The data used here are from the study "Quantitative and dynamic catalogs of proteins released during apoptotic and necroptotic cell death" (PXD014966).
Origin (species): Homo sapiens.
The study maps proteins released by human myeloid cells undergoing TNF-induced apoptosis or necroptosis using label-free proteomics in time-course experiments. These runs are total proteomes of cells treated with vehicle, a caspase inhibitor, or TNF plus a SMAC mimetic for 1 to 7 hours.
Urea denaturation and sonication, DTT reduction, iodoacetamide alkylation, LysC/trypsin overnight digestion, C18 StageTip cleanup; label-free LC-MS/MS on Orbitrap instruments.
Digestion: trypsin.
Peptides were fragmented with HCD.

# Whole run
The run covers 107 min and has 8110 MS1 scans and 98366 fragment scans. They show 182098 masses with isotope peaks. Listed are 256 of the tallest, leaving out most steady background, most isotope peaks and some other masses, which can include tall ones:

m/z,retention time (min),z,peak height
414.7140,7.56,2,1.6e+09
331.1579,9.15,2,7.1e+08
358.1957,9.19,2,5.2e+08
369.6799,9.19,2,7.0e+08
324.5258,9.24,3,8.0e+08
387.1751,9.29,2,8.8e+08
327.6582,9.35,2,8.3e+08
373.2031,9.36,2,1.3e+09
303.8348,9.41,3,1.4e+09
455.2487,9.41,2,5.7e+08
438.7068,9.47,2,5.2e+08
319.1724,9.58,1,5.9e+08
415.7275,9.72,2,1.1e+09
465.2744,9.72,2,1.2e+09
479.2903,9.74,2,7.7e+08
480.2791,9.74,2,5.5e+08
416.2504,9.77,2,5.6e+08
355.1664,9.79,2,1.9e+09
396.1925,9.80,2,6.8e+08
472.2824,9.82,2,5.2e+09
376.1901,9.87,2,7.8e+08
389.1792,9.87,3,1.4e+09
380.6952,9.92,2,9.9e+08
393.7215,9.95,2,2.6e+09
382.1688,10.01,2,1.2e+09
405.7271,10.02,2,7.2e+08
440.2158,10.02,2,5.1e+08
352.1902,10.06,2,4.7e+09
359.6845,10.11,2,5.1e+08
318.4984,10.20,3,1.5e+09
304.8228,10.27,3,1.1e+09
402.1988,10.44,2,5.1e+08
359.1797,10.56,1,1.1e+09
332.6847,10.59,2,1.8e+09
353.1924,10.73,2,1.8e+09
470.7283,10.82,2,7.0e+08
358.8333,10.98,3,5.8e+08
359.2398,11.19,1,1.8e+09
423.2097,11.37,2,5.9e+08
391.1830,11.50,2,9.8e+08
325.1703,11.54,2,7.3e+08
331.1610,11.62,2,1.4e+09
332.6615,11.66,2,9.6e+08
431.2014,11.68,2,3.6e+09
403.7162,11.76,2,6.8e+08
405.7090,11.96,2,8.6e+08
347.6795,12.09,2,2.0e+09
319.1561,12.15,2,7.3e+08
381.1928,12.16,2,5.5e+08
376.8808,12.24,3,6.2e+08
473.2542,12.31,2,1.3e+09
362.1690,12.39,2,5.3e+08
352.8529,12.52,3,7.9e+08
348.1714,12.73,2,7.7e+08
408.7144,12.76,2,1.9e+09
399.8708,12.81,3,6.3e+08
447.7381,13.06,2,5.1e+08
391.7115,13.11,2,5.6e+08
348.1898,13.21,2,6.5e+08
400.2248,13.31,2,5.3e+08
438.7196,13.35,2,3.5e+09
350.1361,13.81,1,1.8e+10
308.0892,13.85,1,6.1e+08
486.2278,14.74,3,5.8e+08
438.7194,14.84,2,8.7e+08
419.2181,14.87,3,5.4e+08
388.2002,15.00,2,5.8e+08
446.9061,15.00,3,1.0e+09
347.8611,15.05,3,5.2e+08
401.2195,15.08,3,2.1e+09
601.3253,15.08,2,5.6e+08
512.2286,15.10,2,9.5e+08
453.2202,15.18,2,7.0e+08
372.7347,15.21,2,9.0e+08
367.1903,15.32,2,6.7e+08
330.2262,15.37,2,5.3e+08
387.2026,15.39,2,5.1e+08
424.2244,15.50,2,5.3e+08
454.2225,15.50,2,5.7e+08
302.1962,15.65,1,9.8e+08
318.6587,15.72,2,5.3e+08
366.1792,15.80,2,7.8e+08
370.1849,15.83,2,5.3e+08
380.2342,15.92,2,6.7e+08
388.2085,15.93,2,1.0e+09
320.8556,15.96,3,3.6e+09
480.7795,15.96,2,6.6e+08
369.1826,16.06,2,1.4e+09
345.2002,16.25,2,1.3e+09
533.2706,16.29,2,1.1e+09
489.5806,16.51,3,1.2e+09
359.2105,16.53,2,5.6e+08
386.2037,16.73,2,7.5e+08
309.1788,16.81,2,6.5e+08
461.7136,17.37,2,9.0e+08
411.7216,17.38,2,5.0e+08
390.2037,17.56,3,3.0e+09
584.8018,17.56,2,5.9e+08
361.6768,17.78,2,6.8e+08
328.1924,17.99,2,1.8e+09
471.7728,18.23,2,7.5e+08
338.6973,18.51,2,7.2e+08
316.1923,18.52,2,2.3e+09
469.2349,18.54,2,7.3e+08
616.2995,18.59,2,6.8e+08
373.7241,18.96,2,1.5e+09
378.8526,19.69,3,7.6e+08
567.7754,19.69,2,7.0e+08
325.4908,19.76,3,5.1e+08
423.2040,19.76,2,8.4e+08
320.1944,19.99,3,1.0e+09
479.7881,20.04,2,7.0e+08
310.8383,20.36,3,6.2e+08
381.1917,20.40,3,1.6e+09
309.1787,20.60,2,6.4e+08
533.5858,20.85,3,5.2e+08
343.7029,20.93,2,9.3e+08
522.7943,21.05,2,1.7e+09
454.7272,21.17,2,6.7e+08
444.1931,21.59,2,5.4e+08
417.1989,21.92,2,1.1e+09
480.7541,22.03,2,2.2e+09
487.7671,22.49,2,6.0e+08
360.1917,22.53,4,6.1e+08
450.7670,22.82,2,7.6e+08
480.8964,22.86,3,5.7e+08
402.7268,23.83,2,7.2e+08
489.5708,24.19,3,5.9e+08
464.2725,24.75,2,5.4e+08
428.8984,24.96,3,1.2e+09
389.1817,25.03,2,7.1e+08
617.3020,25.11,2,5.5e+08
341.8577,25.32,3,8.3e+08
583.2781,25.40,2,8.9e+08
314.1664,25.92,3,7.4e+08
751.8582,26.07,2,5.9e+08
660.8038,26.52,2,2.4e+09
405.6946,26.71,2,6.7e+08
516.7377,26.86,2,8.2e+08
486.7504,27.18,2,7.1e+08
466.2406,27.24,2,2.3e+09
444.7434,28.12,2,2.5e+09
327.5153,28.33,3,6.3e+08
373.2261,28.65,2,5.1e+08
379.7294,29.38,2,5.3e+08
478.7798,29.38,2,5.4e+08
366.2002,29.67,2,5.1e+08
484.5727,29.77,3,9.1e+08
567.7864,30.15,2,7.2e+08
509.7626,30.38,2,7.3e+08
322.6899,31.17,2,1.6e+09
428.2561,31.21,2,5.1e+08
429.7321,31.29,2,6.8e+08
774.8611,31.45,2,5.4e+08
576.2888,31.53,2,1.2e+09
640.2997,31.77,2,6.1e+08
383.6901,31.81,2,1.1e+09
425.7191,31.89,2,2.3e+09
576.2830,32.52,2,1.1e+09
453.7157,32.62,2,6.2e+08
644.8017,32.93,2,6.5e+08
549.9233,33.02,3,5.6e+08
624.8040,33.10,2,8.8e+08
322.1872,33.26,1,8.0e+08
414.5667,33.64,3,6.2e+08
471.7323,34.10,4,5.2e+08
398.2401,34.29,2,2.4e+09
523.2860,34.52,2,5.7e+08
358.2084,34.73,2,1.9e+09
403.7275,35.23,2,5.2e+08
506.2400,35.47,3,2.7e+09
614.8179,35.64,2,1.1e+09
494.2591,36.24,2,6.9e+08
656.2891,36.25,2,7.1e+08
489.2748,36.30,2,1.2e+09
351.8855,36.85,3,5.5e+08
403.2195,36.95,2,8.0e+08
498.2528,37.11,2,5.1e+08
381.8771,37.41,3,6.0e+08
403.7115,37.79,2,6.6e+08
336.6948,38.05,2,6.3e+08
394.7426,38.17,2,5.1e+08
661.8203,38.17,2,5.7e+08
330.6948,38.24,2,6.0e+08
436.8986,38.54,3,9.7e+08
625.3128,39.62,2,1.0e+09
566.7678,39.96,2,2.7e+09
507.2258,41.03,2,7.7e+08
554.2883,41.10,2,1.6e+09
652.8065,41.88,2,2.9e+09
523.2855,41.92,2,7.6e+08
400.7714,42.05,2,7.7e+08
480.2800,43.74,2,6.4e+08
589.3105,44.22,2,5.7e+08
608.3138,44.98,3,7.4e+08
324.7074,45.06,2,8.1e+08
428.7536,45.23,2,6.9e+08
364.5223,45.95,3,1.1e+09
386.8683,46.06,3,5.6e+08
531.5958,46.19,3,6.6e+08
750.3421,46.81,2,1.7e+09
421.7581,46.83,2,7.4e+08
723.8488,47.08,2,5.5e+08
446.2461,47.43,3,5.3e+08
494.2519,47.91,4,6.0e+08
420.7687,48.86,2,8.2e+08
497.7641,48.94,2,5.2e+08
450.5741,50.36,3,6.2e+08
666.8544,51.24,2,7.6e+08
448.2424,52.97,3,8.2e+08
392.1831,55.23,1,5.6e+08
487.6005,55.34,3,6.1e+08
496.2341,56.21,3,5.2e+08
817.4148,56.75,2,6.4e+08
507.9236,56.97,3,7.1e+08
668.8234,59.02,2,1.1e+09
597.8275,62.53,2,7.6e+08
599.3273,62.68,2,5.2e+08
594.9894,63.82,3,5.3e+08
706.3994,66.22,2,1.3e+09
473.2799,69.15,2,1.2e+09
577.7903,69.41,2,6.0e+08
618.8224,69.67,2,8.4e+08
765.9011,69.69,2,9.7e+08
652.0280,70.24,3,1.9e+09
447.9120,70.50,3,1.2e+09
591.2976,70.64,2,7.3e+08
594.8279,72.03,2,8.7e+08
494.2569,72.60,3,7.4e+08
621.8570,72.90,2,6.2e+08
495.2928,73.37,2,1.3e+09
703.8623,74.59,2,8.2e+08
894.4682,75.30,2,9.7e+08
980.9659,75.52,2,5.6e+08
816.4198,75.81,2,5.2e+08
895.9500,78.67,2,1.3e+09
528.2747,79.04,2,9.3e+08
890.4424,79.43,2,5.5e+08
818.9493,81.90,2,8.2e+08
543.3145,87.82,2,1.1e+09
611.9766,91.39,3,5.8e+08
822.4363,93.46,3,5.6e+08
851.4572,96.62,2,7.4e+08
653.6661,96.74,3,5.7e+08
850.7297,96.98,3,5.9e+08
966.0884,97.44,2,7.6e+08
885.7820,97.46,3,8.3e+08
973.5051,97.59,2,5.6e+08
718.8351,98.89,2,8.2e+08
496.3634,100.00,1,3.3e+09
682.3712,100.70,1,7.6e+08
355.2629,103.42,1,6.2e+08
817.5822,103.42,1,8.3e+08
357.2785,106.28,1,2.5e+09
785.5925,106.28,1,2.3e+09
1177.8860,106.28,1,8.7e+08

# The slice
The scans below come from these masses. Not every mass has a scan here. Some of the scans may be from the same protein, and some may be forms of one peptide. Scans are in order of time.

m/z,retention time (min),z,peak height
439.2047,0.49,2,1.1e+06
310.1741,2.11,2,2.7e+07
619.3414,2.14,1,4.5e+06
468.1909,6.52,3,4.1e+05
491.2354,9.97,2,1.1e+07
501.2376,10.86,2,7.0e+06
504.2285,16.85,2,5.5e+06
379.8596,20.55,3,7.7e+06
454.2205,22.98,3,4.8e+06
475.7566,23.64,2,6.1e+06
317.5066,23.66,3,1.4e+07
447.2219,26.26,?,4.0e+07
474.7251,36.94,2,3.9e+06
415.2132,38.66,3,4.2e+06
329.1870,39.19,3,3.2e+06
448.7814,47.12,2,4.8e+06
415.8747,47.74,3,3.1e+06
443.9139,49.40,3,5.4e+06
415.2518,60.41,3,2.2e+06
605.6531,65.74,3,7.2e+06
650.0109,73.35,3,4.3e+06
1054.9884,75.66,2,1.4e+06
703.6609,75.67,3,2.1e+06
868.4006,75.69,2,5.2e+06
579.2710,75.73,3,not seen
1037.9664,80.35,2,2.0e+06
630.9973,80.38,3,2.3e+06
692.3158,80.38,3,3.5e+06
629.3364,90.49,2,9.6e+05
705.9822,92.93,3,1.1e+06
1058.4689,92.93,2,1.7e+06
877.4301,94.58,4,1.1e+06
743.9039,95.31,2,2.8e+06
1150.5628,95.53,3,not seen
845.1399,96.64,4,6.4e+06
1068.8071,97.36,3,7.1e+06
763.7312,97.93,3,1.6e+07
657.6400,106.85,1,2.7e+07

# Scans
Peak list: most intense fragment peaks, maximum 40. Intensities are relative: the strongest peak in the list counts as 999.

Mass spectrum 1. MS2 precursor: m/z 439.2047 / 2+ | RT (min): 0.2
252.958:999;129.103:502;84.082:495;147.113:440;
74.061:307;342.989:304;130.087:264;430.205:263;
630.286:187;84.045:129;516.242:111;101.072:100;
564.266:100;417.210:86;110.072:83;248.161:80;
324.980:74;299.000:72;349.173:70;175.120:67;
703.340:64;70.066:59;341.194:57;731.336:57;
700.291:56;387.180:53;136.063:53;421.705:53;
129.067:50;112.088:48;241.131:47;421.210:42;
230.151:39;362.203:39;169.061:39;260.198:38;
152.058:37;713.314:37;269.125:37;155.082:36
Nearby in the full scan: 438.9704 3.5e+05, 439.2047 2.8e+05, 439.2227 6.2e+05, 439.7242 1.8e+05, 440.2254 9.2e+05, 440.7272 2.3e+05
Candidate: QGGASQSDK (90%)
Labelled peaks: Imm-Q-NH3 = 84.045 | Imm-K-NH3 = 84.082 | a1 = 101.072 | y1-H2O = 129.103 | y1-NH3 = 130.087 | y1 = 147.113 | b2-NH3 = 169.061 | y3 = 349.173 | precursor-H2O(2+) = 430.205 | y5 = 564.266 | y8-H2O = 731.336

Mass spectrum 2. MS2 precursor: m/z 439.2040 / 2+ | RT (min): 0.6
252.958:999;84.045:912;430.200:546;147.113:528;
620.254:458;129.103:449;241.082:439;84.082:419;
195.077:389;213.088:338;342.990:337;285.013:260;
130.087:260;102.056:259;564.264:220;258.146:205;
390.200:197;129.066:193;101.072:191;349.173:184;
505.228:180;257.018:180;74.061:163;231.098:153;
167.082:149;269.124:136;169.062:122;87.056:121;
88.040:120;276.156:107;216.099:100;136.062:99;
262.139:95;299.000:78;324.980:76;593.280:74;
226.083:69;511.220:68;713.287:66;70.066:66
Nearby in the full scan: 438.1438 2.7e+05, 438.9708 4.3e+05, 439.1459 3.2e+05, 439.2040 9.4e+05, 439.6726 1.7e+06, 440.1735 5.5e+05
The same precursor as scan 1 and at about the same time. Recurring here: scan 1's y1, y3 and y5.
Candidate: QGGASQSDK (99%)
Labelled peaks: Imm-Q-NH3 = 84.045 | Imm-K-NH3 = 84.082 | Imm-D = 88.040 | a1 = 101.072 | y1-H2O = 129.103 | y1-NH3 = 130.087 | y1 = 147.113 | b2-NH3 = 169.062 | int(GAS) = 216.099 | b3-NH3 = 226.083 | y2 = 262.139 | y3 = 349.173 | precursor-H2O(2+) = 430.200 | b6-H2O = 511.220 | y5 = 564.264 | b8-H2O = 713.287

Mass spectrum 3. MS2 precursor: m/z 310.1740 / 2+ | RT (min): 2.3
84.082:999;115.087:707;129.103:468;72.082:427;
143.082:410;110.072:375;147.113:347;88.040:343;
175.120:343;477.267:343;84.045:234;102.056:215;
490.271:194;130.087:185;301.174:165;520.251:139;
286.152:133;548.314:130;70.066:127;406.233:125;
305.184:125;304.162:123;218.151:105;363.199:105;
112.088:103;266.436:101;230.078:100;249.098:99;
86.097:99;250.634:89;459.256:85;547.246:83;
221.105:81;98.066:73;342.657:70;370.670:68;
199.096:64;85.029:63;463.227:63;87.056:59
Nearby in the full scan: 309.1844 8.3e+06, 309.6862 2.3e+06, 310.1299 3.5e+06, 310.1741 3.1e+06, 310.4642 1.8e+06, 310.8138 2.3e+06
Candidate: AAATSAK (99%)
Labelled peaks: Imm-K-NH3 = 84.082 | a2 = 115.087 | y1-H2O = 129.103 | y1-NH3 = 130.087 | b2 = 143.082 | y1 = 147.113 | y2 = 218.151 | precursor-H2O(2+) = 301.174 | y3 = 305.184 | y4 = 406.233 | y5-H2O = 459.256 | y5 = 477.267 | y6 = 548.314

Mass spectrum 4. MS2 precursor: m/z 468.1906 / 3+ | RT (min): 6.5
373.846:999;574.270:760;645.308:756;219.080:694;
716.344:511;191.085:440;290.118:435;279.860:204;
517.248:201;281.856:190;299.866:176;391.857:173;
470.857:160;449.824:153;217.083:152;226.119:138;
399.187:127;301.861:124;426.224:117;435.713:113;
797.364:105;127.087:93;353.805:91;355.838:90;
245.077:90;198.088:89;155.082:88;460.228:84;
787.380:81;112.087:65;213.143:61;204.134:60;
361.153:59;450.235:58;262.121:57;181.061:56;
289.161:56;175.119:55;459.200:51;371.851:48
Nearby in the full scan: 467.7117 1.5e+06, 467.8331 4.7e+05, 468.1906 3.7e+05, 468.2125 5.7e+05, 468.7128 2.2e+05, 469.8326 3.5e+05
Candidate: DEGGGGSSSQDHGGR (90%)
Labelled peaks: Imm-R-NH3 = 112.087 | y1 = 175.119 | a2 = 217.083 | b2 = 245.077 | y5-H2O(2+) = 262.121 | y3 = 289.161 | y4 = 426.224

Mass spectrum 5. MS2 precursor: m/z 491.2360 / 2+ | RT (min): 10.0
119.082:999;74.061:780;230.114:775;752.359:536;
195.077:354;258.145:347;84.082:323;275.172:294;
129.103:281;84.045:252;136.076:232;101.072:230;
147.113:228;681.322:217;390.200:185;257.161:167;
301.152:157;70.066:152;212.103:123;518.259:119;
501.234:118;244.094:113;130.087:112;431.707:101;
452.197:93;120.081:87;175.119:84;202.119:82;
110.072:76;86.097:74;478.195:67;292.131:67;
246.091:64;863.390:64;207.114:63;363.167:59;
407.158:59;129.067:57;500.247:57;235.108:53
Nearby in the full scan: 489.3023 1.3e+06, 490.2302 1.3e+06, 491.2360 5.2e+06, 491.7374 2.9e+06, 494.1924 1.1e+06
Candidate: TQAYQDQK (99%)
Labelled peaks: a1 = 74.061 | Imm-Q-NH3 = 84.045 | Imm-K-NH3 = 84.082 | Imm-Q = 101.072 | y1-H2O = 129.103 | y1-NH3 = 130.087 | Imm-Y = 136.076 | y1 = 147.113 | a2 = 202.119 | int(AY-CO) = 207.114 | b2-H2O = 212.103 | b2 = 230.114 | int(AY) = 235.108 | int(QD) = 244.094 | y2-H2O = 257.161 | y2-NH3 = 258.145 | y2 = 275.172 | int(YQ) = 292.131 | b3 = 301.152 | int(QAY) = 363.167 | y3 = 390.200 | int(YQD) = 407.158 | y7-H2O(2+) = 431.707 | int(AYQD) = 478.195 | y4-H2O = 500.247 | y4-NH3 = 501.234 | y4 = 518.259 | y5 = 681.322 | y6 = 752.359 | y7-NH3 = 863.390

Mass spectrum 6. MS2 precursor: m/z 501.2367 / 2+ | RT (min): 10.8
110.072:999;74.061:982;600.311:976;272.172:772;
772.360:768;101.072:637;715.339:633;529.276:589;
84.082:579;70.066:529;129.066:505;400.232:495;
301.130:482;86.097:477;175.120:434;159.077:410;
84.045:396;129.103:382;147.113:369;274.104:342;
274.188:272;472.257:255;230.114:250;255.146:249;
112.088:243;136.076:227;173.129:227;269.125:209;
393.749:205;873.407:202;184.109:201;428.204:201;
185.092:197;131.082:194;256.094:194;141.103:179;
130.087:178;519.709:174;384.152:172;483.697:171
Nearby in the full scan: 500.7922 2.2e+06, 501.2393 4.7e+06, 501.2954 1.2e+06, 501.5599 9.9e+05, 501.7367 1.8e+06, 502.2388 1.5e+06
Candidate: GATGDAEQPR (99%)
Labelled peaks: Imm-P = 70.066 | Imm-T = 74.061 | Imm-E-H2O = 84.045 | a2 = 101.072 | Imm-R-NH3 = 112.088 | b2 = 129.066 | int(TG-CO) = 131.082 | int(TG) = 159.077 | y1 = 175.120 | b3 = 230.114 | y2-NH3 = 255.146 | int(TGD-H2O) = 256.094 | b4-H2O = 269.125 | y2 = 272.172 | int(TGD) = 274.104 | b5-H2O = 384.152 | y3 = 400.232 | y8-H2O(2+) = 428.204 | y4 = 529.276 | y5 = 600.311 | y6 = 715.339 | y7 = 772.360 | y8 = 873.407

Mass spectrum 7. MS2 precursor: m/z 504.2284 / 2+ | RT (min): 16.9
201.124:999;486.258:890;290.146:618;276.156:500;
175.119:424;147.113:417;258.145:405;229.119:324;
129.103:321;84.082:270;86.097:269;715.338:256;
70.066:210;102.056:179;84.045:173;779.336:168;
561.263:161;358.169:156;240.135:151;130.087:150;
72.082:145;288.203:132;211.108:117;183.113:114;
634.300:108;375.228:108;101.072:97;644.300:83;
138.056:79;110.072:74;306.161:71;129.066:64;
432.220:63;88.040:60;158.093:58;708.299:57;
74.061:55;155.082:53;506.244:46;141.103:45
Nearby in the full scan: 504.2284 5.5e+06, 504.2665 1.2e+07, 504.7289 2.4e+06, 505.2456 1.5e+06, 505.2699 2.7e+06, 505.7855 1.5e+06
Candidate: DIAM[+15.9949]EQER (99%)
Labelled peaks: Imm-E-H2O = 84.045 | Imm-L/I = 86.097 | a1 = 88.040 | Imm-Q = 101.072 | Imm-E = 102.056 | y1-NH3 = 158.093 | y1 = 175.119 | a2 = 201.124 | b2-H2O = 211.108 | b2 = 229.119 | y3 = 432.220 | y4 = 561.263 | y5-CH4SO = 644.300 | y5 = 708.299 | y6-CH4SO = 715.338 | y6 = 779.336

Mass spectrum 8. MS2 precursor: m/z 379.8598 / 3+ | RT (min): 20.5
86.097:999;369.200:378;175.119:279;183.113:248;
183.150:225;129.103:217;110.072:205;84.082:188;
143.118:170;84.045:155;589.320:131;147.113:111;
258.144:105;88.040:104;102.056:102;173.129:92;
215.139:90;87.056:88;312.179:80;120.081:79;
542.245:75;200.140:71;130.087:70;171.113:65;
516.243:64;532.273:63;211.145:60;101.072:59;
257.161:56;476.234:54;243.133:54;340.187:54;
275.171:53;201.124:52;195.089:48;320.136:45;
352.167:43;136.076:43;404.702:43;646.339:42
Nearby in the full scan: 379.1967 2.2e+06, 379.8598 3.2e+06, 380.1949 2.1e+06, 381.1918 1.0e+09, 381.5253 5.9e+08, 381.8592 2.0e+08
Candidate: PIESDNIGHR (99%)
Labelled peaks: Imm-E-H2O = 84.045 | Imm-L/I = 86.097 | Imm-N = 87.056 | Imm-D = 88.040 | Imm-E = 102.056 | Imm-H = 110.072 | int(IG-CO) = 143.118 | int(IG) = 171.113 | y1 = 175.119 | a2 = 183.150 | int(GH) = 195.089 | b2 = 211.145 | int(IE-CO) = 215.139 | int(IE) = 243.133 | y2 = 312.179 | b3 = 340.187 | y3 = 369.200 | b5 = 542.245

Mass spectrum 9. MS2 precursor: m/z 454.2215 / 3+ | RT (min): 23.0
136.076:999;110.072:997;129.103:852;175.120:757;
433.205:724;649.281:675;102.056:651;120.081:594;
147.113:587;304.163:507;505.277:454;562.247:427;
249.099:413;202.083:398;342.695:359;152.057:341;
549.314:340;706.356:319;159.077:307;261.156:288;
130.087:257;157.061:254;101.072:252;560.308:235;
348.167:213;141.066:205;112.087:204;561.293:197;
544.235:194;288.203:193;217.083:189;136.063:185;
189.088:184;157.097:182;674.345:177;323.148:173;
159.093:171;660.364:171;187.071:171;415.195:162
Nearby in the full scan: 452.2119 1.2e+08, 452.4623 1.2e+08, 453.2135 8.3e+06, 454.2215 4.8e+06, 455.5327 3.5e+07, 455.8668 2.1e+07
Candidate: IIHGAGYSEEER (98%)
Labelled peaks: Imm-E = 102.056 | Imm-H = 110.072 | Imm-R-NH3 = 112.087 | Imm-Y = 136.076 | y1 = 175.120 | y2 = 304.163 | int(HGAG) = 323.148 | y3-H2O = 415.195 | y3 = 433.205 | y4-H2O = 544.235 | b6 = 549.314 | y4 = 562.247 | y5 = 649.281

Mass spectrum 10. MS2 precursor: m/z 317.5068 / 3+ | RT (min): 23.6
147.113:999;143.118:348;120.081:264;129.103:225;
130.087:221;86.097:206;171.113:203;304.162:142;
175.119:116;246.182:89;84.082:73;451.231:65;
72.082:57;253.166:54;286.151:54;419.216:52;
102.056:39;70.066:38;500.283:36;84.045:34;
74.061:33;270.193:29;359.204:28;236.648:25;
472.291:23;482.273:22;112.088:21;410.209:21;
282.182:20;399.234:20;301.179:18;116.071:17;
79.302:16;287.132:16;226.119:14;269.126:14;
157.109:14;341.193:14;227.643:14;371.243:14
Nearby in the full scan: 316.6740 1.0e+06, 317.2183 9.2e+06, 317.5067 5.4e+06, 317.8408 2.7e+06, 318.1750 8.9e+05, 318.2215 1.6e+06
Candidate: LRETFER (99%)
Labelled peaks: Imm-T = 74.061 | Imm-E-H2O = 84.045 | Imm-L/I = 86.097 | Imm-E = 102.056 | Imm-R-NH3 = 112.088 | Imm-F = 120.081 | y1-H2O = 157.109 | y1 = 175.119 | y3(2+) = 226.119 | b2-NH3 = 253.166 | b2 = 270.193 | y2-H2O = 286.151 | y2-NH3 = 287.132 | y2 = 304.162 | a3 = 371.243 | b3 = 399.234 | y6-H2O(2+) = 410.209 | y6(2+) = 419.216 | y3 = 451.231 | a4 = 472.291 | b4-H2O = 482.273 | b4 = 500.283

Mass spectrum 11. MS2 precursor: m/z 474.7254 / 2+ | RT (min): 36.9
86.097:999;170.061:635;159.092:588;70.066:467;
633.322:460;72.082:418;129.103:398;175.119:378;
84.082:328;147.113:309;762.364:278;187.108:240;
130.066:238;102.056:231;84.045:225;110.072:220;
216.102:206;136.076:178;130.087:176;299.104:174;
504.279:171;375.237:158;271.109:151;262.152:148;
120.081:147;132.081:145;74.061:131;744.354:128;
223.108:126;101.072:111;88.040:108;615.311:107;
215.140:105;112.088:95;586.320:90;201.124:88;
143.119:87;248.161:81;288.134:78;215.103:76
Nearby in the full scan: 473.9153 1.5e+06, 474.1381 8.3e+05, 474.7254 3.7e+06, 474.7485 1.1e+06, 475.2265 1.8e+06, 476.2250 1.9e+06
Candidate: WEEELSR (99%)
Labelled peaks: Imm-E-H2O = 84.045 | Imm-L/I = 86.097 | Imm-E = 102.056 | Imm-R-NH3 = 112.088 | Imm-W = 159.092 | y1 = 175.119 | y2 = 262.152 | a2 = 288.134 | y3 = 375.237 | y4 = 504.279 | y5-H2O = 615.311 | y5 = 633.322 | y6-H2O = 744.354 | y6 = 762.364

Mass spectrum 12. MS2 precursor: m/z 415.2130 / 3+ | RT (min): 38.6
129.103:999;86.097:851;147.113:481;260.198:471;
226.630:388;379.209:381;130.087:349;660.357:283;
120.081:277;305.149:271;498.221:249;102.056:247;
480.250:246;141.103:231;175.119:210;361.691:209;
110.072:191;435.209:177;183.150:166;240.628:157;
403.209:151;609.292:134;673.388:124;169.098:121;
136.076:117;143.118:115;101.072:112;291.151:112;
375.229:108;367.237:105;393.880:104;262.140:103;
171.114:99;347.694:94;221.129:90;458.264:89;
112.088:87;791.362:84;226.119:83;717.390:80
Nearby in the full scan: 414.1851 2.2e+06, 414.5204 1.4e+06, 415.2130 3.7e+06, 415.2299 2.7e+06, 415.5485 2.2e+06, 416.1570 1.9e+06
Candidate: RWHELM[+15.9949]LDK (99%)
Labelled peaks: Imm-L/I = 86.097 | Imm-E = 102.056 | Imm-H = 110.072 | Imm-R-NH3 = 112.088 | y1-H2O = 129.103 | y1-NH3 = 130.087 | y1 = 147.113 | b3(2+) = 240.628 | y2 = 262.140 | b4(2+) = 305.149 | b5(2+) = 361.691 | y3 = 375.229 | precursor-CH4SO(3+) = 393.880 | b6(2+) = 435.209 | y4-CH4SO = 458.264 | b3 = 480.250 | b4 = 609.292

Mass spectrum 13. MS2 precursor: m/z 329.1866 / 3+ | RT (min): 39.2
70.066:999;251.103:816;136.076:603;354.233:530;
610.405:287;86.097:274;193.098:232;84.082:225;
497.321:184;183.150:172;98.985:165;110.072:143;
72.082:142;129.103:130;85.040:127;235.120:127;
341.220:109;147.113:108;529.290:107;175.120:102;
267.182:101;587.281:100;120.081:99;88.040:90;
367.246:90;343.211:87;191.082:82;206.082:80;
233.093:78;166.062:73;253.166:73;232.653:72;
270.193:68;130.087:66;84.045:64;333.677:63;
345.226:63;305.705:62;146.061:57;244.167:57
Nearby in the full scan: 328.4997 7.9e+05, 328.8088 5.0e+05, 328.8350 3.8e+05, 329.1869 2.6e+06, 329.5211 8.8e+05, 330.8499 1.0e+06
Candidate: DYPLRPPK (99%)
Labelled peaks: Imm-P = 70.066 | Imm-K-NH3 = 84.082 | Imm-L/I = 86.097 | a1 = 88.040 | y1-H2O = 129.103 | y1-NH3 = 130.087 | Imm-Y = 136.076 | y1 = 147.113 | y2 = 244.167 | a2 = 251.103 | int(LR) = 270.193 | y5(2+) = 305.705 | y3 = 341.220 | y6(2+) = 354.233 | int(PLR) = 367.246 | y4 = 497.321 | y5 = 610.405

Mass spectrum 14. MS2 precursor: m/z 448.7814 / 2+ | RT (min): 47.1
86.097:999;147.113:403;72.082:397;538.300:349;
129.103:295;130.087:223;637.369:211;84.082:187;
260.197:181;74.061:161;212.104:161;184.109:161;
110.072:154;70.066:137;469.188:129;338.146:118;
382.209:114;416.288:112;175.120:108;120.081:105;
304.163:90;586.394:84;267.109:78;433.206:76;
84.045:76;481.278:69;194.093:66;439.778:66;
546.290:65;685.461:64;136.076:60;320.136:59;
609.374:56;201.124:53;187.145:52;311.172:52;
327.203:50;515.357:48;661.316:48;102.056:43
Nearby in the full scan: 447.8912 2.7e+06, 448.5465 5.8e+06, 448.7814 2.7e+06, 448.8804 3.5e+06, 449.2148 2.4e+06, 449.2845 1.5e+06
Candidate: [-17.0265]-QAKNIVLK (55%); alternatively none of these (45%)
Labelled peaks: Imm-V = 72.082 | a1 = 84.045 | Imm-K-NH3 = 84.082 | Imm-L/I = 86.097 | y1-H2O = 129.103 | y1-NH3 = 130.087 | y1 = 147.113 | y2 = 260.197 | b3 = 311.172 | int(NIV) = 327.203 | precursor-H2O(2+) = 439.778 | b5 = 538.300 | y5 = 586.394 | a6 = 609.374 | b6 = 637.369
Probably mixed in: HEAMITDLEER [z=3] - y1 = 175.120 | b2 = 267.109 | y2 = 304.163 | b3 = 338.146 | y3 = 433.206 | b4 = 469.188 | y4 = 546.290 | y5 = 661.316

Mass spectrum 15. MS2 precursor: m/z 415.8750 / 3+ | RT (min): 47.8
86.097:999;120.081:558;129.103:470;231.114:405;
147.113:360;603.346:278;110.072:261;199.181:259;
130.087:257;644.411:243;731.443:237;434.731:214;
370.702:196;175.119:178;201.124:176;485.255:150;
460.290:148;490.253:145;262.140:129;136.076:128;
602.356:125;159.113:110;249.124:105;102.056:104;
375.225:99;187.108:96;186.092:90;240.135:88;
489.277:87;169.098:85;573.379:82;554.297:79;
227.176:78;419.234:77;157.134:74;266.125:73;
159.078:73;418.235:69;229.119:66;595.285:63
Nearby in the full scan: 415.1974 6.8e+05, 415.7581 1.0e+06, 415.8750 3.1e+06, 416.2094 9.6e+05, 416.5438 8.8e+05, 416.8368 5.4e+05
Candidate: EFTGAHIDIDK (99%)
Labelled peaks: Imm-L/I = 86.097 | a1 = 102.056 | Imm-H = 110.072 | Imm-F = 120.081 | y1-H2O = 129.103 | y1-NH3 = 130.087 | y1 = 147.113 | int(TG) = 159.078 | int(ID-CO) = 201.124 | int(ID) = 229.119 | a2 = 249.124 | y2 = 262.140 | int(GAH) = 266.125 | y6(2+) = 370.702 | y3 = 375.225 | y8(2+) = 434.731 | y9(2+) = 485.255 | y4 = 490.253

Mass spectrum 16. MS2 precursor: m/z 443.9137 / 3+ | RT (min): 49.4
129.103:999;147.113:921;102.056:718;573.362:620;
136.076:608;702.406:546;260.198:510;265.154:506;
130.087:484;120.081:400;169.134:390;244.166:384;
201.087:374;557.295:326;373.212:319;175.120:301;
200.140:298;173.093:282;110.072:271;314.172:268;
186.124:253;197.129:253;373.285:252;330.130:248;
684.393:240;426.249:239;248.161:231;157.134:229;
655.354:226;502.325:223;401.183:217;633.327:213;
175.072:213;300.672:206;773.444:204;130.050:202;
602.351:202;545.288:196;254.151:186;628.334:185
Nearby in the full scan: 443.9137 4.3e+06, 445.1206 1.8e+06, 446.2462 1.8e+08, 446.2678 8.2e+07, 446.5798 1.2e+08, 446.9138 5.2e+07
Candidate: GKEELAEAEIIK (99%)
Labelled peaks: Imm-E = 102.056 | y1-H2O = 129.103 | y1-NH3 = 130.087 | y1 = 147.113 | b2 = 186.124 | y2 = 260.198 | int(ELA) = 314.172 | int(EAE) = 330.130 | y3 = 373.285 | y4 = 502.325 | b5 = 557.295 | y5 = 573.362 | b6 = 628.334 | y6-H2O = 684.393 | y6 = 702.406 | y7 = 773.444

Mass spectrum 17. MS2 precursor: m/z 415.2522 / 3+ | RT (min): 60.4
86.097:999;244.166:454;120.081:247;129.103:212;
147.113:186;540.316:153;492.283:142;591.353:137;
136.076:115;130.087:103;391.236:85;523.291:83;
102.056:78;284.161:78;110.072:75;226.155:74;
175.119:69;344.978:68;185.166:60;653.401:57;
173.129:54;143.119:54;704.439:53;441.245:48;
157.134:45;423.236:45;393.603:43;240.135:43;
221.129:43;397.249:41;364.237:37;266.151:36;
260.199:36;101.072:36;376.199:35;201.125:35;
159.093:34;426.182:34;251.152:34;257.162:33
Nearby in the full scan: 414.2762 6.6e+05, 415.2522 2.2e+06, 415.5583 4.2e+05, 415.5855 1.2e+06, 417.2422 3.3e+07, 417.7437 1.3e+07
Candidate: KQPSVLVTFPK (99%)
Labelled peaks: Imm-L/I = 86.097 | Imm-Q = 101.072 | Imm-F = 120.081 | y1-H2O = 129.103 | y1-NH3 = 130.087 | y1 = 147.113 | int(VT-CO) = 173.129 | int(VT) = 201.125 | b4(2+) = 221.129 | y2-H2O = 226.155 | b2-NH3 = 240.135 | y2 = 244.166 | b2 = 257.162 | int(PSV-H2O) = 266.151 | int(PSV) = 284.161 | y3 = 391.236 | int(PSVL) = 397.249 | b4-H2O = 423.236 | b4 = 441.245 | y4 = 492.283 | b5-NH3 = 523.291 | b5 = 540.316 | y5 = 591.353 | b6 = 653.401 | y6 = 704.439

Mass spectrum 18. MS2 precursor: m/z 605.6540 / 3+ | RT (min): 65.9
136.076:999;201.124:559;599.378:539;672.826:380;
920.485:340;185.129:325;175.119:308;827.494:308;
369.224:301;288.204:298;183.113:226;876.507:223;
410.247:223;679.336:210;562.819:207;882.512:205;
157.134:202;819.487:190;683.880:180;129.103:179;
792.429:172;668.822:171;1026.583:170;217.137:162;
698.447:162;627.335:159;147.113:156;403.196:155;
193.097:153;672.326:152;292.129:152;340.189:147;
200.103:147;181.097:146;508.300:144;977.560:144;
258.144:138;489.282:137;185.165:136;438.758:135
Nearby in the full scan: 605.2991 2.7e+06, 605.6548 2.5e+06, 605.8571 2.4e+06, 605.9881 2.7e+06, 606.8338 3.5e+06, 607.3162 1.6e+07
Candidate: EVGYLEFTGPPQKPPR (99%)
Labelled peaks: Imm-Y = 136.076 | y1 = 175.119 | a2 = 201.124 | a3 = 258.144 | y3 = 369.224 | int(FTGP) = 403.196 | y7(2+) = 410.247 | y8(2+) = 438.758 | y9(2+) = 489.282 | y10(2+) = 562.819 | y11(2+) = 627.335 | y12(2+) = 683.880 | y7 = 819.487 | y8 = 876.507 | y9 = 977.560

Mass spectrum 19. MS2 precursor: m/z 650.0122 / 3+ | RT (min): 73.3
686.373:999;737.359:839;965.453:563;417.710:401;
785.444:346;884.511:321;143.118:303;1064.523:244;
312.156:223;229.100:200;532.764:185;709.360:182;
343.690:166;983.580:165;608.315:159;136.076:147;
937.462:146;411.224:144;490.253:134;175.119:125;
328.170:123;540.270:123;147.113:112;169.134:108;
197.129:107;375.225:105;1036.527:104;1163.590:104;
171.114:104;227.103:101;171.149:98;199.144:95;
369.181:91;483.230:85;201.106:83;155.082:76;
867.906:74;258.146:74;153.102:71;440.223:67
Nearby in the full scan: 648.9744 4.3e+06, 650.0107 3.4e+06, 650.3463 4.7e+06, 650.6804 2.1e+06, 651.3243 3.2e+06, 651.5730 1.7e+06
Candidate: RPEGPAEPMVVVPVDVEK (99%)
Labelled peaks: y1 = 147.113 | int(GP) = 155.082 | int(VP-CO) = 169.134 | int(VV-CO) = 171.149 | int(VP) = 197.129 | int(VV) = 199.144 | int(PM-CO) = 201.106 | int(PE) = 227.103 | int(PM) = 229.100 | y2-H2O = 258.146 | int(PVD) = 312.156 | int(PMV) = 328.170 | y6(2+) = 343.690 | b7(2+) = 369.181 | y3 = 375.225 | int(VPVD) = 411.224 | b8(2+) = 417.710 | b4 = 440.223 | b9(2+) = 483.230 | y4 = 490.253 | b10(2+) = 532.764 | int(PVDVE) = 540.270 | b6 = 608.315 | y6 = 686.373 | a7 = 709.360 | b7 = 737.359 | y7 = 785.444 | y8 = 884.511 | a9 = 937.462 | b9 = 965.453 | y9 = 983.580 | a10 = 1036.527 | b10 = 1064.523 | b11 = 1163.590

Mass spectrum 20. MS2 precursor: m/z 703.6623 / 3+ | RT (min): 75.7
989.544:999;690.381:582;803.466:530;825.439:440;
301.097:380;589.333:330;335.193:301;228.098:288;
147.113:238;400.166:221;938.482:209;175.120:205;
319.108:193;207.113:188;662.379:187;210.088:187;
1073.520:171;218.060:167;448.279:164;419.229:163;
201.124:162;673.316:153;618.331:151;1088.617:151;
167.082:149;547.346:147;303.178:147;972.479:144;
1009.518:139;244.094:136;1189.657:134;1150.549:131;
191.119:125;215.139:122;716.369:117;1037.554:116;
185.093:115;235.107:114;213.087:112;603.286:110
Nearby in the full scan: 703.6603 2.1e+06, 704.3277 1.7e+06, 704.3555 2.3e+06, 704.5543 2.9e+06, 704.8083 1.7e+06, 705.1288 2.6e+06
Candidate: TSQENISFETM[+15.9949]YDVLSTK (99%)
Labelled peaks: y1 = 147.113 | y3 = 335.193 | y4 = 448.279 | y5 = 547.346 | y6 = 662.379 | b6 = 673.316 | y7 = 825.439 | y8 = 972.479 | y9-CH4SO = 1009.518 | y9 = 1073.520

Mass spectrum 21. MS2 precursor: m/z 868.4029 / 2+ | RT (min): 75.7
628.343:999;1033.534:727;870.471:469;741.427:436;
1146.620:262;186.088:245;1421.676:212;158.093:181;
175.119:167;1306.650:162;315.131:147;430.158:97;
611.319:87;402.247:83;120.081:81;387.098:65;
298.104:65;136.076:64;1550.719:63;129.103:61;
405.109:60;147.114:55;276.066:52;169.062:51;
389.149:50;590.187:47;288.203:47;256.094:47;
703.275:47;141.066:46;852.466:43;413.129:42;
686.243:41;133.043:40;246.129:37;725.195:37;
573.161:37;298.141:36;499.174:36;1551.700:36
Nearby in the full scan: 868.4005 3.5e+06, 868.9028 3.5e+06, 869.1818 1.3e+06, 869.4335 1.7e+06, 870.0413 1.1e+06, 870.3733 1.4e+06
Candidate: NAEDC[+57.0215]LYELPENIR (99%)
Labelled peaks: Imm-C(cam) = 133.043 | Imm-Y = 136.076 | a2 = 158.093 | b2-NH3 = 169.062 | y1 = 175.119 | b2 = 186.088 | int(DC[+57.0215]) = 276.066 | y2 = 288.203 | b3-NH3 = 298.104 | b3 = 315.131 | int(EDC[+57.0215]-H2O) = 387.098 | int(DC[+57.0215]L) = 389.149 | y3 = 402.247 | int(EDC[+57.0215]) = 405.109 | b4-NH3 = 413.129 | b4 = 430.158 | b5-NH3 = 573.161 | b5 = 590.187 | y5-NH3 = 611.319 | y5 = 628.343 | b6-NH3 = 686.243 | b6 = 703.275 | y6 = 741.427 | y7-H2O = 852.466 | y7 = 870.471 | y8 = 1033.534 | y9 = 1146.620 | y10 = 1306.650 | y11 = 1421.676 | y12 = 1550.719

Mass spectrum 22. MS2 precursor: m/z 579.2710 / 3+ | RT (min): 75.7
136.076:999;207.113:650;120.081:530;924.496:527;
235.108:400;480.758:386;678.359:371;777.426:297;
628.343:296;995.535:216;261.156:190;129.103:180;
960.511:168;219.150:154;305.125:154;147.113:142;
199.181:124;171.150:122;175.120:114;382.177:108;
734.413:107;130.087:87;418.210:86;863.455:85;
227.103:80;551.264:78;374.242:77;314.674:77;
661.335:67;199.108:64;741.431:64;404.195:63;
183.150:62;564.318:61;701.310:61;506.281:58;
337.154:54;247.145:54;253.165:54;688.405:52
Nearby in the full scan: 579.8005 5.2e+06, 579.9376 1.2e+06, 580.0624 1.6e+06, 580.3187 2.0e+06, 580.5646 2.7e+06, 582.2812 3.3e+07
Same neutral mass as scan 21, in a different charge state and at about the same time. The peaks in common include that scan's y1, y5 and y6.
Candidate: NAEDC[+57.0215]LYELPENIR (60%); alternatively none of these (40%)
Labelled peaks: Imm-Y = 136.076 | y1 = 175.120 | y5(2+) = 314.674 | y5 = 628.343 | y6 = 741.431

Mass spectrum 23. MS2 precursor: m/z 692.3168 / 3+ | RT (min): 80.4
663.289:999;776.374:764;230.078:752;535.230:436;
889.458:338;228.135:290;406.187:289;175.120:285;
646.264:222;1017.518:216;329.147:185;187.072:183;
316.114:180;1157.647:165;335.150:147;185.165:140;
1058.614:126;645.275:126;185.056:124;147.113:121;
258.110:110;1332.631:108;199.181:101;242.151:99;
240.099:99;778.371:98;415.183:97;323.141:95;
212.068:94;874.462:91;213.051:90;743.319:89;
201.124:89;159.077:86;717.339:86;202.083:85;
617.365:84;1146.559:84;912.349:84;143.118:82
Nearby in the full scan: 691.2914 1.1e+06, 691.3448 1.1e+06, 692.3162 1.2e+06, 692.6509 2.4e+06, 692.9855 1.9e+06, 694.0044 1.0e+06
Candidate: DNVGEEVDAEQLIQEAC[+57.0215]R (99%)
Labelled peaks: int(GE-CO) = 159.077 | y1 = 175.120 | int(GE) = 187.072 | a2 = 202.083 | b2-H2O = 212.068 | b2-NH3 = 213.051 | b2 = 230.078 | int(EQ-H2O) = 240.099 | int(QL) = 242.151 | int(EQ) = 258.110 | int(GEE) = 316.114 | y5-H2O(2+) = 323.141 | b3 = 329.147 | y2 = 335.150 | y3 = 406.187 | int(VGEE) = 415.183 | y4 = 535.230 | y5-H2O = 645.275 | y5-NH3 = 646.264 | y5 = 663.289 | b7 = 743.319 | y6 = 776.374 | y7 = 889.458 | y8 = 1017.518 | y9 = 1146.559 | y11 = 1332.631

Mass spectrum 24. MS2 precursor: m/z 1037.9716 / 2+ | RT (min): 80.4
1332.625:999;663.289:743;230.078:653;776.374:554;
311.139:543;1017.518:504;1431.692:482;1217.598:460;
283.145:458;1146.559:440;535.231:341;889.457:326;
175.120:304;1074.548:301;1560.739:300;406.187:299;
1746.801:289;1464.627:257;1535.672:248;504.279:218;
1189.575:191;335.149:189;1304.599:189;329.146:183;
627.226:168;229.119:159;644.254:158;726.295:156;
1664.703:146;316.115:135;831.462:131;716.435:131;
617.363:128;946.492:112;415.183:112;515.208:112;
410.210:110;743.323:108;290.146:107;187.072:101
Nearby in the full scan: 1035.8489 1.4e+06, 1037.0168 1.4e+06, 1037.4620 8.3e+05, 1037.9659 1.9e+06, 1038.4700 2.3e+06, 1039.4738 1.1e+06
The same neutral mass as scan 23, in a different charge state and at about the same time. Shared peaks include scan 23's y3, y4, y5, y6, y7, y8, y9 and y11.
Candidate: DNVGEEVDAEQLIQEAC[+57.0215]R (99%)
Labelled peaks: y1 = 175.120 | int(GE) = 187.072 | int(EV) = 229.119 | b2 = 230.078 | b3-H2O = 311.139 | int(GEE) = 316.115 | b3 = 329.146 | y2 = 335.149 | y3 = 406.187 | int(VGEE) = 415.183 | b5 = 515.208 | y4 = 535.231 | b6-NH3 = 627.226 | b6 = 644.254 | y5 = 663.289 | b7-NH3 = 726.295 | b7 = 743.323 | y6 = 776.374 | y7 = 889.457 | y8 = 1017.518 | y9 = 1146.559 | y10 = 1217.598 | y11 = 1332.625 | y12 = 1431.692 | y13 = 1560.739 | y15 = 1746.801

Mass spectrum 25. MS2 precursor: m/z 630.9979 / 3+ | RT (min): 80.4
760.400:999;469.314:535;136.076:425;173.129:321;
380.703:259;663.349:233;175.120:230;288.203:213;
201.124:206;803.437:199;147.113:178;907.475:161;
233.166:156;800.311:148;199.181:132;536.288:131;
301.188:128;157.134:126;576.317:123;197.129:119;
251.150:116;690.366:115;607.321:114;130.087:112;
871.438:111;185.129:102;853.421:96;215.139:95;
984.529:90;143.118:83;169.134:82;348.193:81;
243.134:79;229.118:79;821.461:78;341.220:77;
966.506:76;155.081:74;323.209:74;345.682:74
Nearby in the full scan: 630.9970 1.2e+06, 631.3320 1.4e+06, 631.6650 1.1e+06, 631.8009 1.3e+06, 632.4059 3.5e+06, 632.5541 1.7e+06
Candidate: IPTSHLATYFPSFQGPK (98%)
Labelled peaks: y1-NH3 = 130.087 | Imm-Y = 136.076 | y1 = 147.113 | int(GP) = 155.081 | int(LA-CO) = 157.134 | int(LA) = 185.129 | int(HL) = 251.150 | y3 = 301.188 | y7(2+) = 380.703 | b5 = 536.288 | y5 = 576.317 | int(PTSHLA) = 607.321 | y6 = 663.349 | y7 = 760.400 | b8-H2O = 803.437 | b8 = 821.461 | y8 = 907.475 | b9-H2O = 966.506 | b9 = 984.529

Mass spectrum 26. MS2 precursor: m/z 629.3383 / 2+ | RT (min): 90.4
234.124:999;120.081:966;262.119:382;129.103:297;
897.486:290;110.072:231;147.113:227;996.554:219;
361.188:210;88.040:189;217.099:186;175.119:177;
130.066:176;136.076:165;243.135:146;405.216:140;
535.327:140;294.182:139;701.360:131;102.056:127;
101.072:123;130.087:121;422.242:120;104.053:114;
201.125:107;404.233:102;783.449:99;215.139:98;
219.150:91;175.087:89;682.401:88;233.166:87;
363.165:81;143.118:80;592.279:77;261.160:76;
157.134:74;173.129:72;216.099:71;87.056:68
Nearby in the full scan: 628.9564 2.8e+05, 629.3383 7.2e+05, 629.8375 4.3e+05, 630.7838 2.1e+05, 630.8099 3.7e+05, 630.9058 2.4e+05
Candidate: NFVNTFIQFK (99%)
Labelled peaks: a1 = 87.056 | Imm-Q = 101.072 | Imm-F = 120.081 | y1-H2O = 129.103 | y1-NH3 = 130.087 | y1 = 147.113 | int(NT) = 216.099 | int(FI-CO) = 233.166 | a2 = 234.124 | int(FI) = 261.160 | b2 = 262.119 | y2 = 294.182 | b3 = 361.188 | int(NTF) = 363.165 | y3-H2O = 404.233 | y3-NH3 = 405.216 | y3 = 422.242 | y4 = 535.327 | y5 = 682.401 | y6 = 783.449 | y7 = 897.486 | y8 = 996.554

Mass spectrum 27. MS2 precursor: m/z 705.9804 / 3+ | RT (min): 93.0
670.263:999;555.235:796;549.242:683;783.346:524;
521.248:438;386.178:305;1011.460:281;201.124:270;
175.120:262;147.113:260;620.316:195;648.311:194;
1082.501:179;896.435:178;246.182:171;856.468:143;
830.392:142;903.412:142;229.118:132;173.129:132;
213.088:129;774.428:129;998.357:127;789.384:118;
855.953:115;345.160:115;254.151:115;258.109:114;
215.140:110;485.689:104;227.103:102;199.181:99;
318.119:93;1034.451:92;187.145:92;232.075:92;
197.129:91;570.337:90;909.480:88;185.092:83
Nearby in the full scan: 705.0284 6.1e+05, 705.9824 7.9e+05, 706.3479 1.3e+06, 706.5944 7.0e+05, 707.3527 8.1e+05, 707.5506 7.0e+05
Candidate: TSSLAEAENMADLIDGYC[+57.0215]R (90%)
Labelled peaks: int(SL-CO) = 173.129 | y1 = 175.120 | int(SL) = 201.124 | int(DL) = 229.118 | b3-H2O = 258.109 | y4 = 555.235 | y5 = 670.263 | y6 = 783.346 | y7 = 896.435 | b9 = 903.412 | y8 = 1011.460 | b10 = 1034.451 | y9 = 1082.501

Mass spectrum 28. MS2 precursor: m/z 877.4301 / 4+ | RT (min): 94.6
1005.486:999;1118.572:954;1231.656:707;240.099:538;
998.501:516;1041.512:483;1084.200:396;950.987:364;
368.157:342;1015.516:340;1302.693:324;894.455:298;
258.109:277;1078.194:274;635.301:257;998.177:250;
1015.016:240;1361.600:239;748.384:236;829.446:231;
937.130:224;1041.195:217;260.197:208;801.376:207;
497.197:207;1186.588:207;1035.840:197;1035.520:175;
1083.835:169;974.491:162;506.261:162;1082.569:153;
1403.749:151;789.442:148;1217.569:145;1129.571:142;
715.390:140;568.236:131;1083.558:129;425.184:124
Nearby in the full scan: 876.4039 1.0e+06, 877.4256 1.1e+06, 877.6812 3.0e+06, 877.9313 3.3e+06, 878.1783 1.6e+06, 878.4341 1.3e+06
Candidate: EQQEAIEH[+57.0215]IDEVQNEIDRLNEQASEEILK (35%); alternatively none of these (65%)
Labelled peaks: b2-H2O = 240.099 | b2 = 258.109 | y2 = 260.197 | b3-H2O = 368.157 | b4-H2O = 497.197 | b5-H2O = 568.236 | y12(2+) = 715.390 | y7 = 789.442 | y14(2+) = 829.446 | y16(2+) = 950.987 | y24(3+) = 974.491 | y25(3+) = 998.177 | y17(2+) = 1015.016 | y17(2+)+i = 1015.516 | y26(3+) = 1041.195 | y20(2+) = 1186.588 | b11-H2O = 1361.600

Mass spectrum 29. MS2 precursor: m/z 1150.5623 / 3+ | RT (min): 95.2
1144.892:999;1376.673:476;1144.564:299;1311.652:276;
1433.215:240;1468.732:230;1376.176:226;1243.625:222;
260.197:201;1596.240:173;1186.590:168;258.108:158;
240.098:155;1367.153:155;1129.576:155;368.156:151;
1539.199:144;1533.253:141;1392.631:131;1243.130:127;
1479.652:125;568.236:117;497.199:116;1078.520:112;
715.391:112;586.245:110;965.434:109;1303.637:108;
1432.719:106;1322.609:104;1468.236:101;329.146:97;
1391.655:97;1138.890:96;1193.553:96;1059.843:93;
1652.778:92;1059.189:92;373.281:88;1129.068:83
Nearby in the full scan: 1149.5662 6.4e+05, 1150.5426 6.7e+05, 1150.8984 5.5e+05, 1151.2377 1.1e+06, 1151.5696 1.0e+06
Candidate: EQQEAIEHIDEVQNEIDRLNEQASEEILK (90%)
Labelled peaks: b2-H2O = 240.098 | b2 = 258.108 | y2 = 260.197 | int(QEA) = 329.146 | b3-H2O = 368.156 | y3 = 373.281 | b4-H2O = 497.199 | b5-H2O = 568.236 | b5 = 586.245 | y12(2+) = 715.391 | b8 = 965.434 | b9 = 1078.520 | y19(2+) = 1129.068 | y19(2+)+i = 1129.576 | precursor-H2O(3+) = 1144.564 | precursor-NH3(3+) = 1144.892 | y20(2+) = 1186.590 | b10 = 1193.553 | y21(2+) = 1243.130 | y21(2+)+i = 1243.625 | y22(2+) = 1311.652 | y23-H2O(2+) = 1367.153 | y23(2+) = 1376.176 | y23(2+)+i = 1376.673 | y24(2+) = 1432.719 | y24(2+)+i = 1433.215 | y25(2+) = 1468.236 | y25(2+)+i = 1468.732 | b26(2+) = 1539.199

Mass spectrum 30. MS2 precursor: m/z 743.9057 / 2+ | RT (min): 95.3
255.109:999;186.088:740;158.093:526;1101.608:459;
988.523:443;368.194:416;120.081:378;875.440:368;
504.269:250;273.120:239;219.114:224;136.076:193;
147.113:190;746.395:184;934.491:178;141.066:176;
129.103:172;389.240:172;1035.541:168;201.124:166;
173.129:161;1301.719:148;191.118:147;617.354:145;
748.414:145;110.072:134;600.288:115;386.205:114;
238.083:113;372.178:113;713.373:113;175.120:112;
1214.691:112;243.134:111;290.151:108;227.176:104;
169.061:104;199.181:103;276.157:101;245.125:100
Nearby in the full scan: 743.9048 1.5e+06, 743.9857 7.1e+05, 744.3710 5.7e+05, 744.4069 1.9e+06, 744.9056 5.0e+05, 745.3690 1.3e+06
Candidate: NASILLEELDLEK (99%)
Labelled peaks: y1-H2O = 129.103 | y1 = 147.113 | a2 = 158.093 | b2-NH3 = 169.061 | int(SI-CO) = 173.129 | b2 = 186.088 | int(IL-CO) = 199.181 | int(SI) = 201.124 | int(IL) = 227.176 | int(LE) = 243.134 | a3 = 245.125 | b3-H2O = 255.109 | b3 = 273.120 | y2 = 276.157 | b4-H2O = 368.194 | int(LEE) = 372.178 | b4 = 386.205 | y3 = 389.240 | y4 = 504.269 | y5 = 617.354 | y6 = 746.395 | y7 = 875.440 | y8 = 988.523 | y9 = 1101.608 | y10 = 1214.691 | y11 = 1301.719

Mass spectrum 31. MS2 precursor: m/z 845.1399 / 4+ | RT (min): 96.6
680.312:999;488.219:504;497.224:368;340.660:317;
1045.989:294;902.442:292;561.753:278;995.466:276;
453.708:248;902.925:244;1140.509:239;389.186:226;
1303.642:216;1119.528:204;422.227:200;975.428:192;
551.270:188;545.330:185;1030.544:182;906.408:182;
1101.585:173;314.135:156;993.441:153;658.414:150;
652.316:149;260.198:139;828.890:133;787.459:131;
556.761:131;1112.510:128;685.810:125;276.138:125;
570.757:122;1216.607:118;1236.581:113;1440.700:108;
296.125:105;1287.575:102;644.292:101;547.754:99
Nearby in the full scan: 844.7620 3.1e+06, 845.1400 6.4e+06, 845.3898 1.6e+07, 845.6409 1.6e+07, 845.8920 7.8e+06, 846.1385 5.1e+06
Candidate: RQHEEPESFFTWFTDHSDAGADELGEVIK (99%)
Labelled peaks: y2 = 260.198 | b4(2+) = 276.138 | int(PES-H2O) = 296.125 | int(PES) = 314.135 | b5(2+) = 340.660 | b6(2+) = 389.186 | b3 = 422.227 | b7(2+) = 453.708 | b8-H2O(2+) = 488.219 | b8(2+) = 497.224 | y5 = 545.330 | b4 = 551.270 | b9-H2O(2+) = 561.753 | b9(2+) = 570.757 | b10(2+) = 644.292 | a5 = 652.316 | y6 = 658.414 | b5 = 680.312 | b11-H2O(2+) = 685.810 | y7 = 787.459 | y16(2+) = 828.890 | b7 = 906.408 | b8-H2O = 975.428 | b8 = 993.441 | y18(2+) = 995.466 | y10 = 1030.544 | y19(2+) = 1045.989 | y11 = 1101.585 | a9 = 1112.510 | y20(2+) = 1119.528 | b9 = 1140.509 | y12 = 1216.607 | y22(2+) = 1236.581 | b10 = 1287.575 | y13 = 1303.642 | y14 = 1440.700

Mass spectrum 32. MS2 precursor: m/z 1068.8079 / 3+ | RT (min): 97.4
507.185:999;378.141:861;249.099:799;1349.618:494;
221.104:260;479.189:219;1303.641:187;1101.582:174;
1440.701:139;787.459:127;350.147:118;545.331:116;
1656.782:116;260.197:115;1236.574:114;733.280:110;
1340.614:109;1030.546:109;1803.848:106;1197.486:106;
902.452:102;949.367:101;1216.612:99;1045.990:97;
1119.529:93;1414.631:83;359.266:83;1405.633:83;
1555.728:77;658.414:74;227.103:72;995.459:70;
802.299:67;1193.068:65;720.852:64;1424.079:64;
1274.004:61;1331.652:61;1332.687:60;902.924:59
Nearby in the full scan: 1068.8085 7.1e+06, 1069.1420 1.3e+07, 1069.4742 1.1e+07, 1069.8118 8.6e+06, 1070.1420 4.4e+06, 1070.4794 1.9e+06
Relative to scan 31, the neutral mass is about 173.13 Da lighter. The peaks in common include that scan's y11, y12, y13, y14, y18(2+), y19(2+), y20(2+) and y22(2+). Moved by the same mass: scan 31's b3 to 249.099 (b2 here), b4 to 378.141 (b3 here), b5 to 507.185 (b4 here), b7 to 733.280 (b6 here).
Candidate: [-17.0265]-QHEEPESFFTWFTDHSDAGADELGEVIK (99%)
Labelled peaks: a2 = 221.104 | int(EP) = 227.103 | b2 = 249.099 | y2 = 260.197 | a3 = 350.147 | y3 = 359.266 | b3 = 378.141 | a4 = 479.189 | b4 = 507.185 | y5 = 545.331 | y6 = 658.414 | y14(2+) = 720.852 | b6 = 733.280 | y7 = 787.459 | b7-H2O = 802.299 | b8-H2O = 949.367 | y18(2+) = 995.459 | y10 = 1030.546 | y19(2+) = 1045.990 | y11 = 1101.582 | y20(2+) = 1119.529 | y21(2+) = 1193.068 | b10-H2O = 1197.486 | y12 = 1216.612 | y22(2+) = 1236.574 | b22(2+) = 1274.004 | y13 = 1303.641 | y24-H2O(2+) = 1340.614 | y24(2+) = 1349.618 | y25-NH3(2+) = 1405.633 | y14 = 1440.701 | y15 = 1555.728 | y16 = 1656.782 | y17 = 1803.848

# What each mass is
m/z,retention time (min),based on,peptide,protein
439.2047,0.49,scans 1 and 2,QGGASQSDK,SLC2A1
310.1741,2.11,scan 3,AAATSAK,NCL
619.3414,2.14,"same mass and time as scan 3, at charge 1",AAATSAK,NCL
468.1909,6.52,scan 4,DEGGGGSSSQDHGGR,GPATCH8
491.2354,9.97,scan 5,TQAYQDQK,PGM1
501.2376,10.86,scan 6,GATGDAEQPR,DNTTIP1
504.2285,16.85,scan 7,DIAM[+15.9949]EQER,PTK2B
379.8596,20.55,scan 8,PIESDNIGHR,GPATCH8
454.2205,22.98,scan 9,IIHGAGYSEEER,GNA15
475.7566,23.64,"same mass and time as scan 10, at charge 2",LRETFER,WBP11
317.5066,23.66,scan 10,LRETFER,WBP11
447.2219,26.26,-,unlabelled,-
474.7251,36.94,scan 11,WEEELSR,ICAM3
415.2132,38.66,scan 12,RWHELM[+15.9949]LDK,ASAH1
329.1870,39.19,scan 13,DYPLRPPK,UBE2G1
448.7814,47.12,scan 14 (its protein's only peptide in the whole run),[-17.0265]-QAKNIVLK (uncertain),"TMC3, if the peptide is right (rests on one peptide)"
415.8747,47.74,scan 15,EFTGAHIDIDK,ANKRD17
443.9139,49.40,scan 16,GKEELAEAEIIK,INTS13
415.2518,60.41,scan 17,KQPSVLVTFPK,ANKRD17
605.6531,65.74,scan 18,EVGYLEFTGPPQKPPR,PTK2B
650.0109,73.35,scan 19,RPEGPAEPMVVVPVDVEK,PTK2B
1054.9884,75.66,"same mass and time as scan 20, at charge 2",TSQENISFETM[+15.9949]YDVLSTK,ASAH1
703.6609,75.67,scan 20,TSQENISFETM[+15.9949]YDVLSTK,ASAH1
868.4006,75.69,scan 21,NAEDC[+57.0215]LYELPENIR,C9orf78
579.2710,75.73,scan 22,NAEDC[+57.0215]LYELPENIR (uncertain),"C9orf78, if the peptide is right"
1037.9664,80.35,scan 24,DNVGEEVDAEQLIQEAC[+57.0215]R,DNTTIP1
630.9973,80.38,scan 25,IPTSHLATYFPSFQGPK,GNA15
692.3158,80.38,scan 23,DNVGEEVDAEQLIQEAC[+57.0215]R,DNTTIP1
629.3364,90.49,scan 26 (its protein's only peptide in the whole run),NFVNTFIQFK,CDY1 (or a close relative) (rests on one peptide)
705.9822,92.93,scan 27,TSSLAEAENMADLIDGYC[+57.0215]R,PTK2B
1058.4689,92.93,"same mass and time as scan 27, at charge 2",TSSLAEAENMADLIDGYC[+57.0215]R,PTK2B
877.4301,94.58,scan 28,EQQEAIEH[+57.0215]IDEVQNEIDRLNEQASEEILK (only a guess),"SET, if the peptide is right"
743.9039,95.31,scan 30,NASILLEELDLEK,ANKRD17
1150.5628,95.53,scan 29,EQQEAIEHIDEVQNEIDRLNEQASEEILK,SET
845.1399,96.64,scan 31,RQHEEPESFFTWFTDHSDAGADELGEVIK,SET
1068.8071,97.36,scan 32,[-17.0265]-QHEEPESFFTWFTDHSDAGADELGEVIK,SET
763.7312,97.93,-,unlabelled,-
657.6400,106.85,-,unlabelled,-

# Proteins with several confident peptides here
- Scans 4 and 8: 2 peptides of G patch domain-containing protein 8 (GPATCH8, Q9UKJ3). These scans cover residues 37-46 and 770-784 of its 1502 residues.
- Scans 6, 23 and 24: 2 peptides of Deoxynucleotidyltransferase terminal-interacting protein 1 (DNTTIP1, Q9H147). These scans cover residues 2-11 and 102-119 of its 329 residues.
- Scans 7, 18, 19 and 27: 4 peptides of Protein-tyrosine kinase 2-beta (PTK2B, Q14289). These scans cover residues 18-35, 335-353, 688-695 and 846-861 of its 1009 residues.
- Scans 9 and 25: 2 peptides of Guanine nucleotide-binding protein subunit alpha-15 (GNA15, P30679). These scans cover residues 64-75 and 286-302 of its 374 residues.
- Scans 12 and 20: 2 peptides of Acid ceramidase (ASAH1, Q13510). These scans cover residues 61-69 and 344-361 of its 395 residues.
- Scans 15, 17 and 30: 3 peptides of Ankyrin repeat domain-containing protein 17 (ANKRD17, O75179). These scans cover residues 1455-1467, 1651-1661 and 1753-1763 of its 2603 residues.
- Scans 29, 31 and 32: 3 peptides of Protein SET (SET, Q01105). These scans cover residues 40-68 and 194-222 of its 290 residues. Scan 28 may belong here too.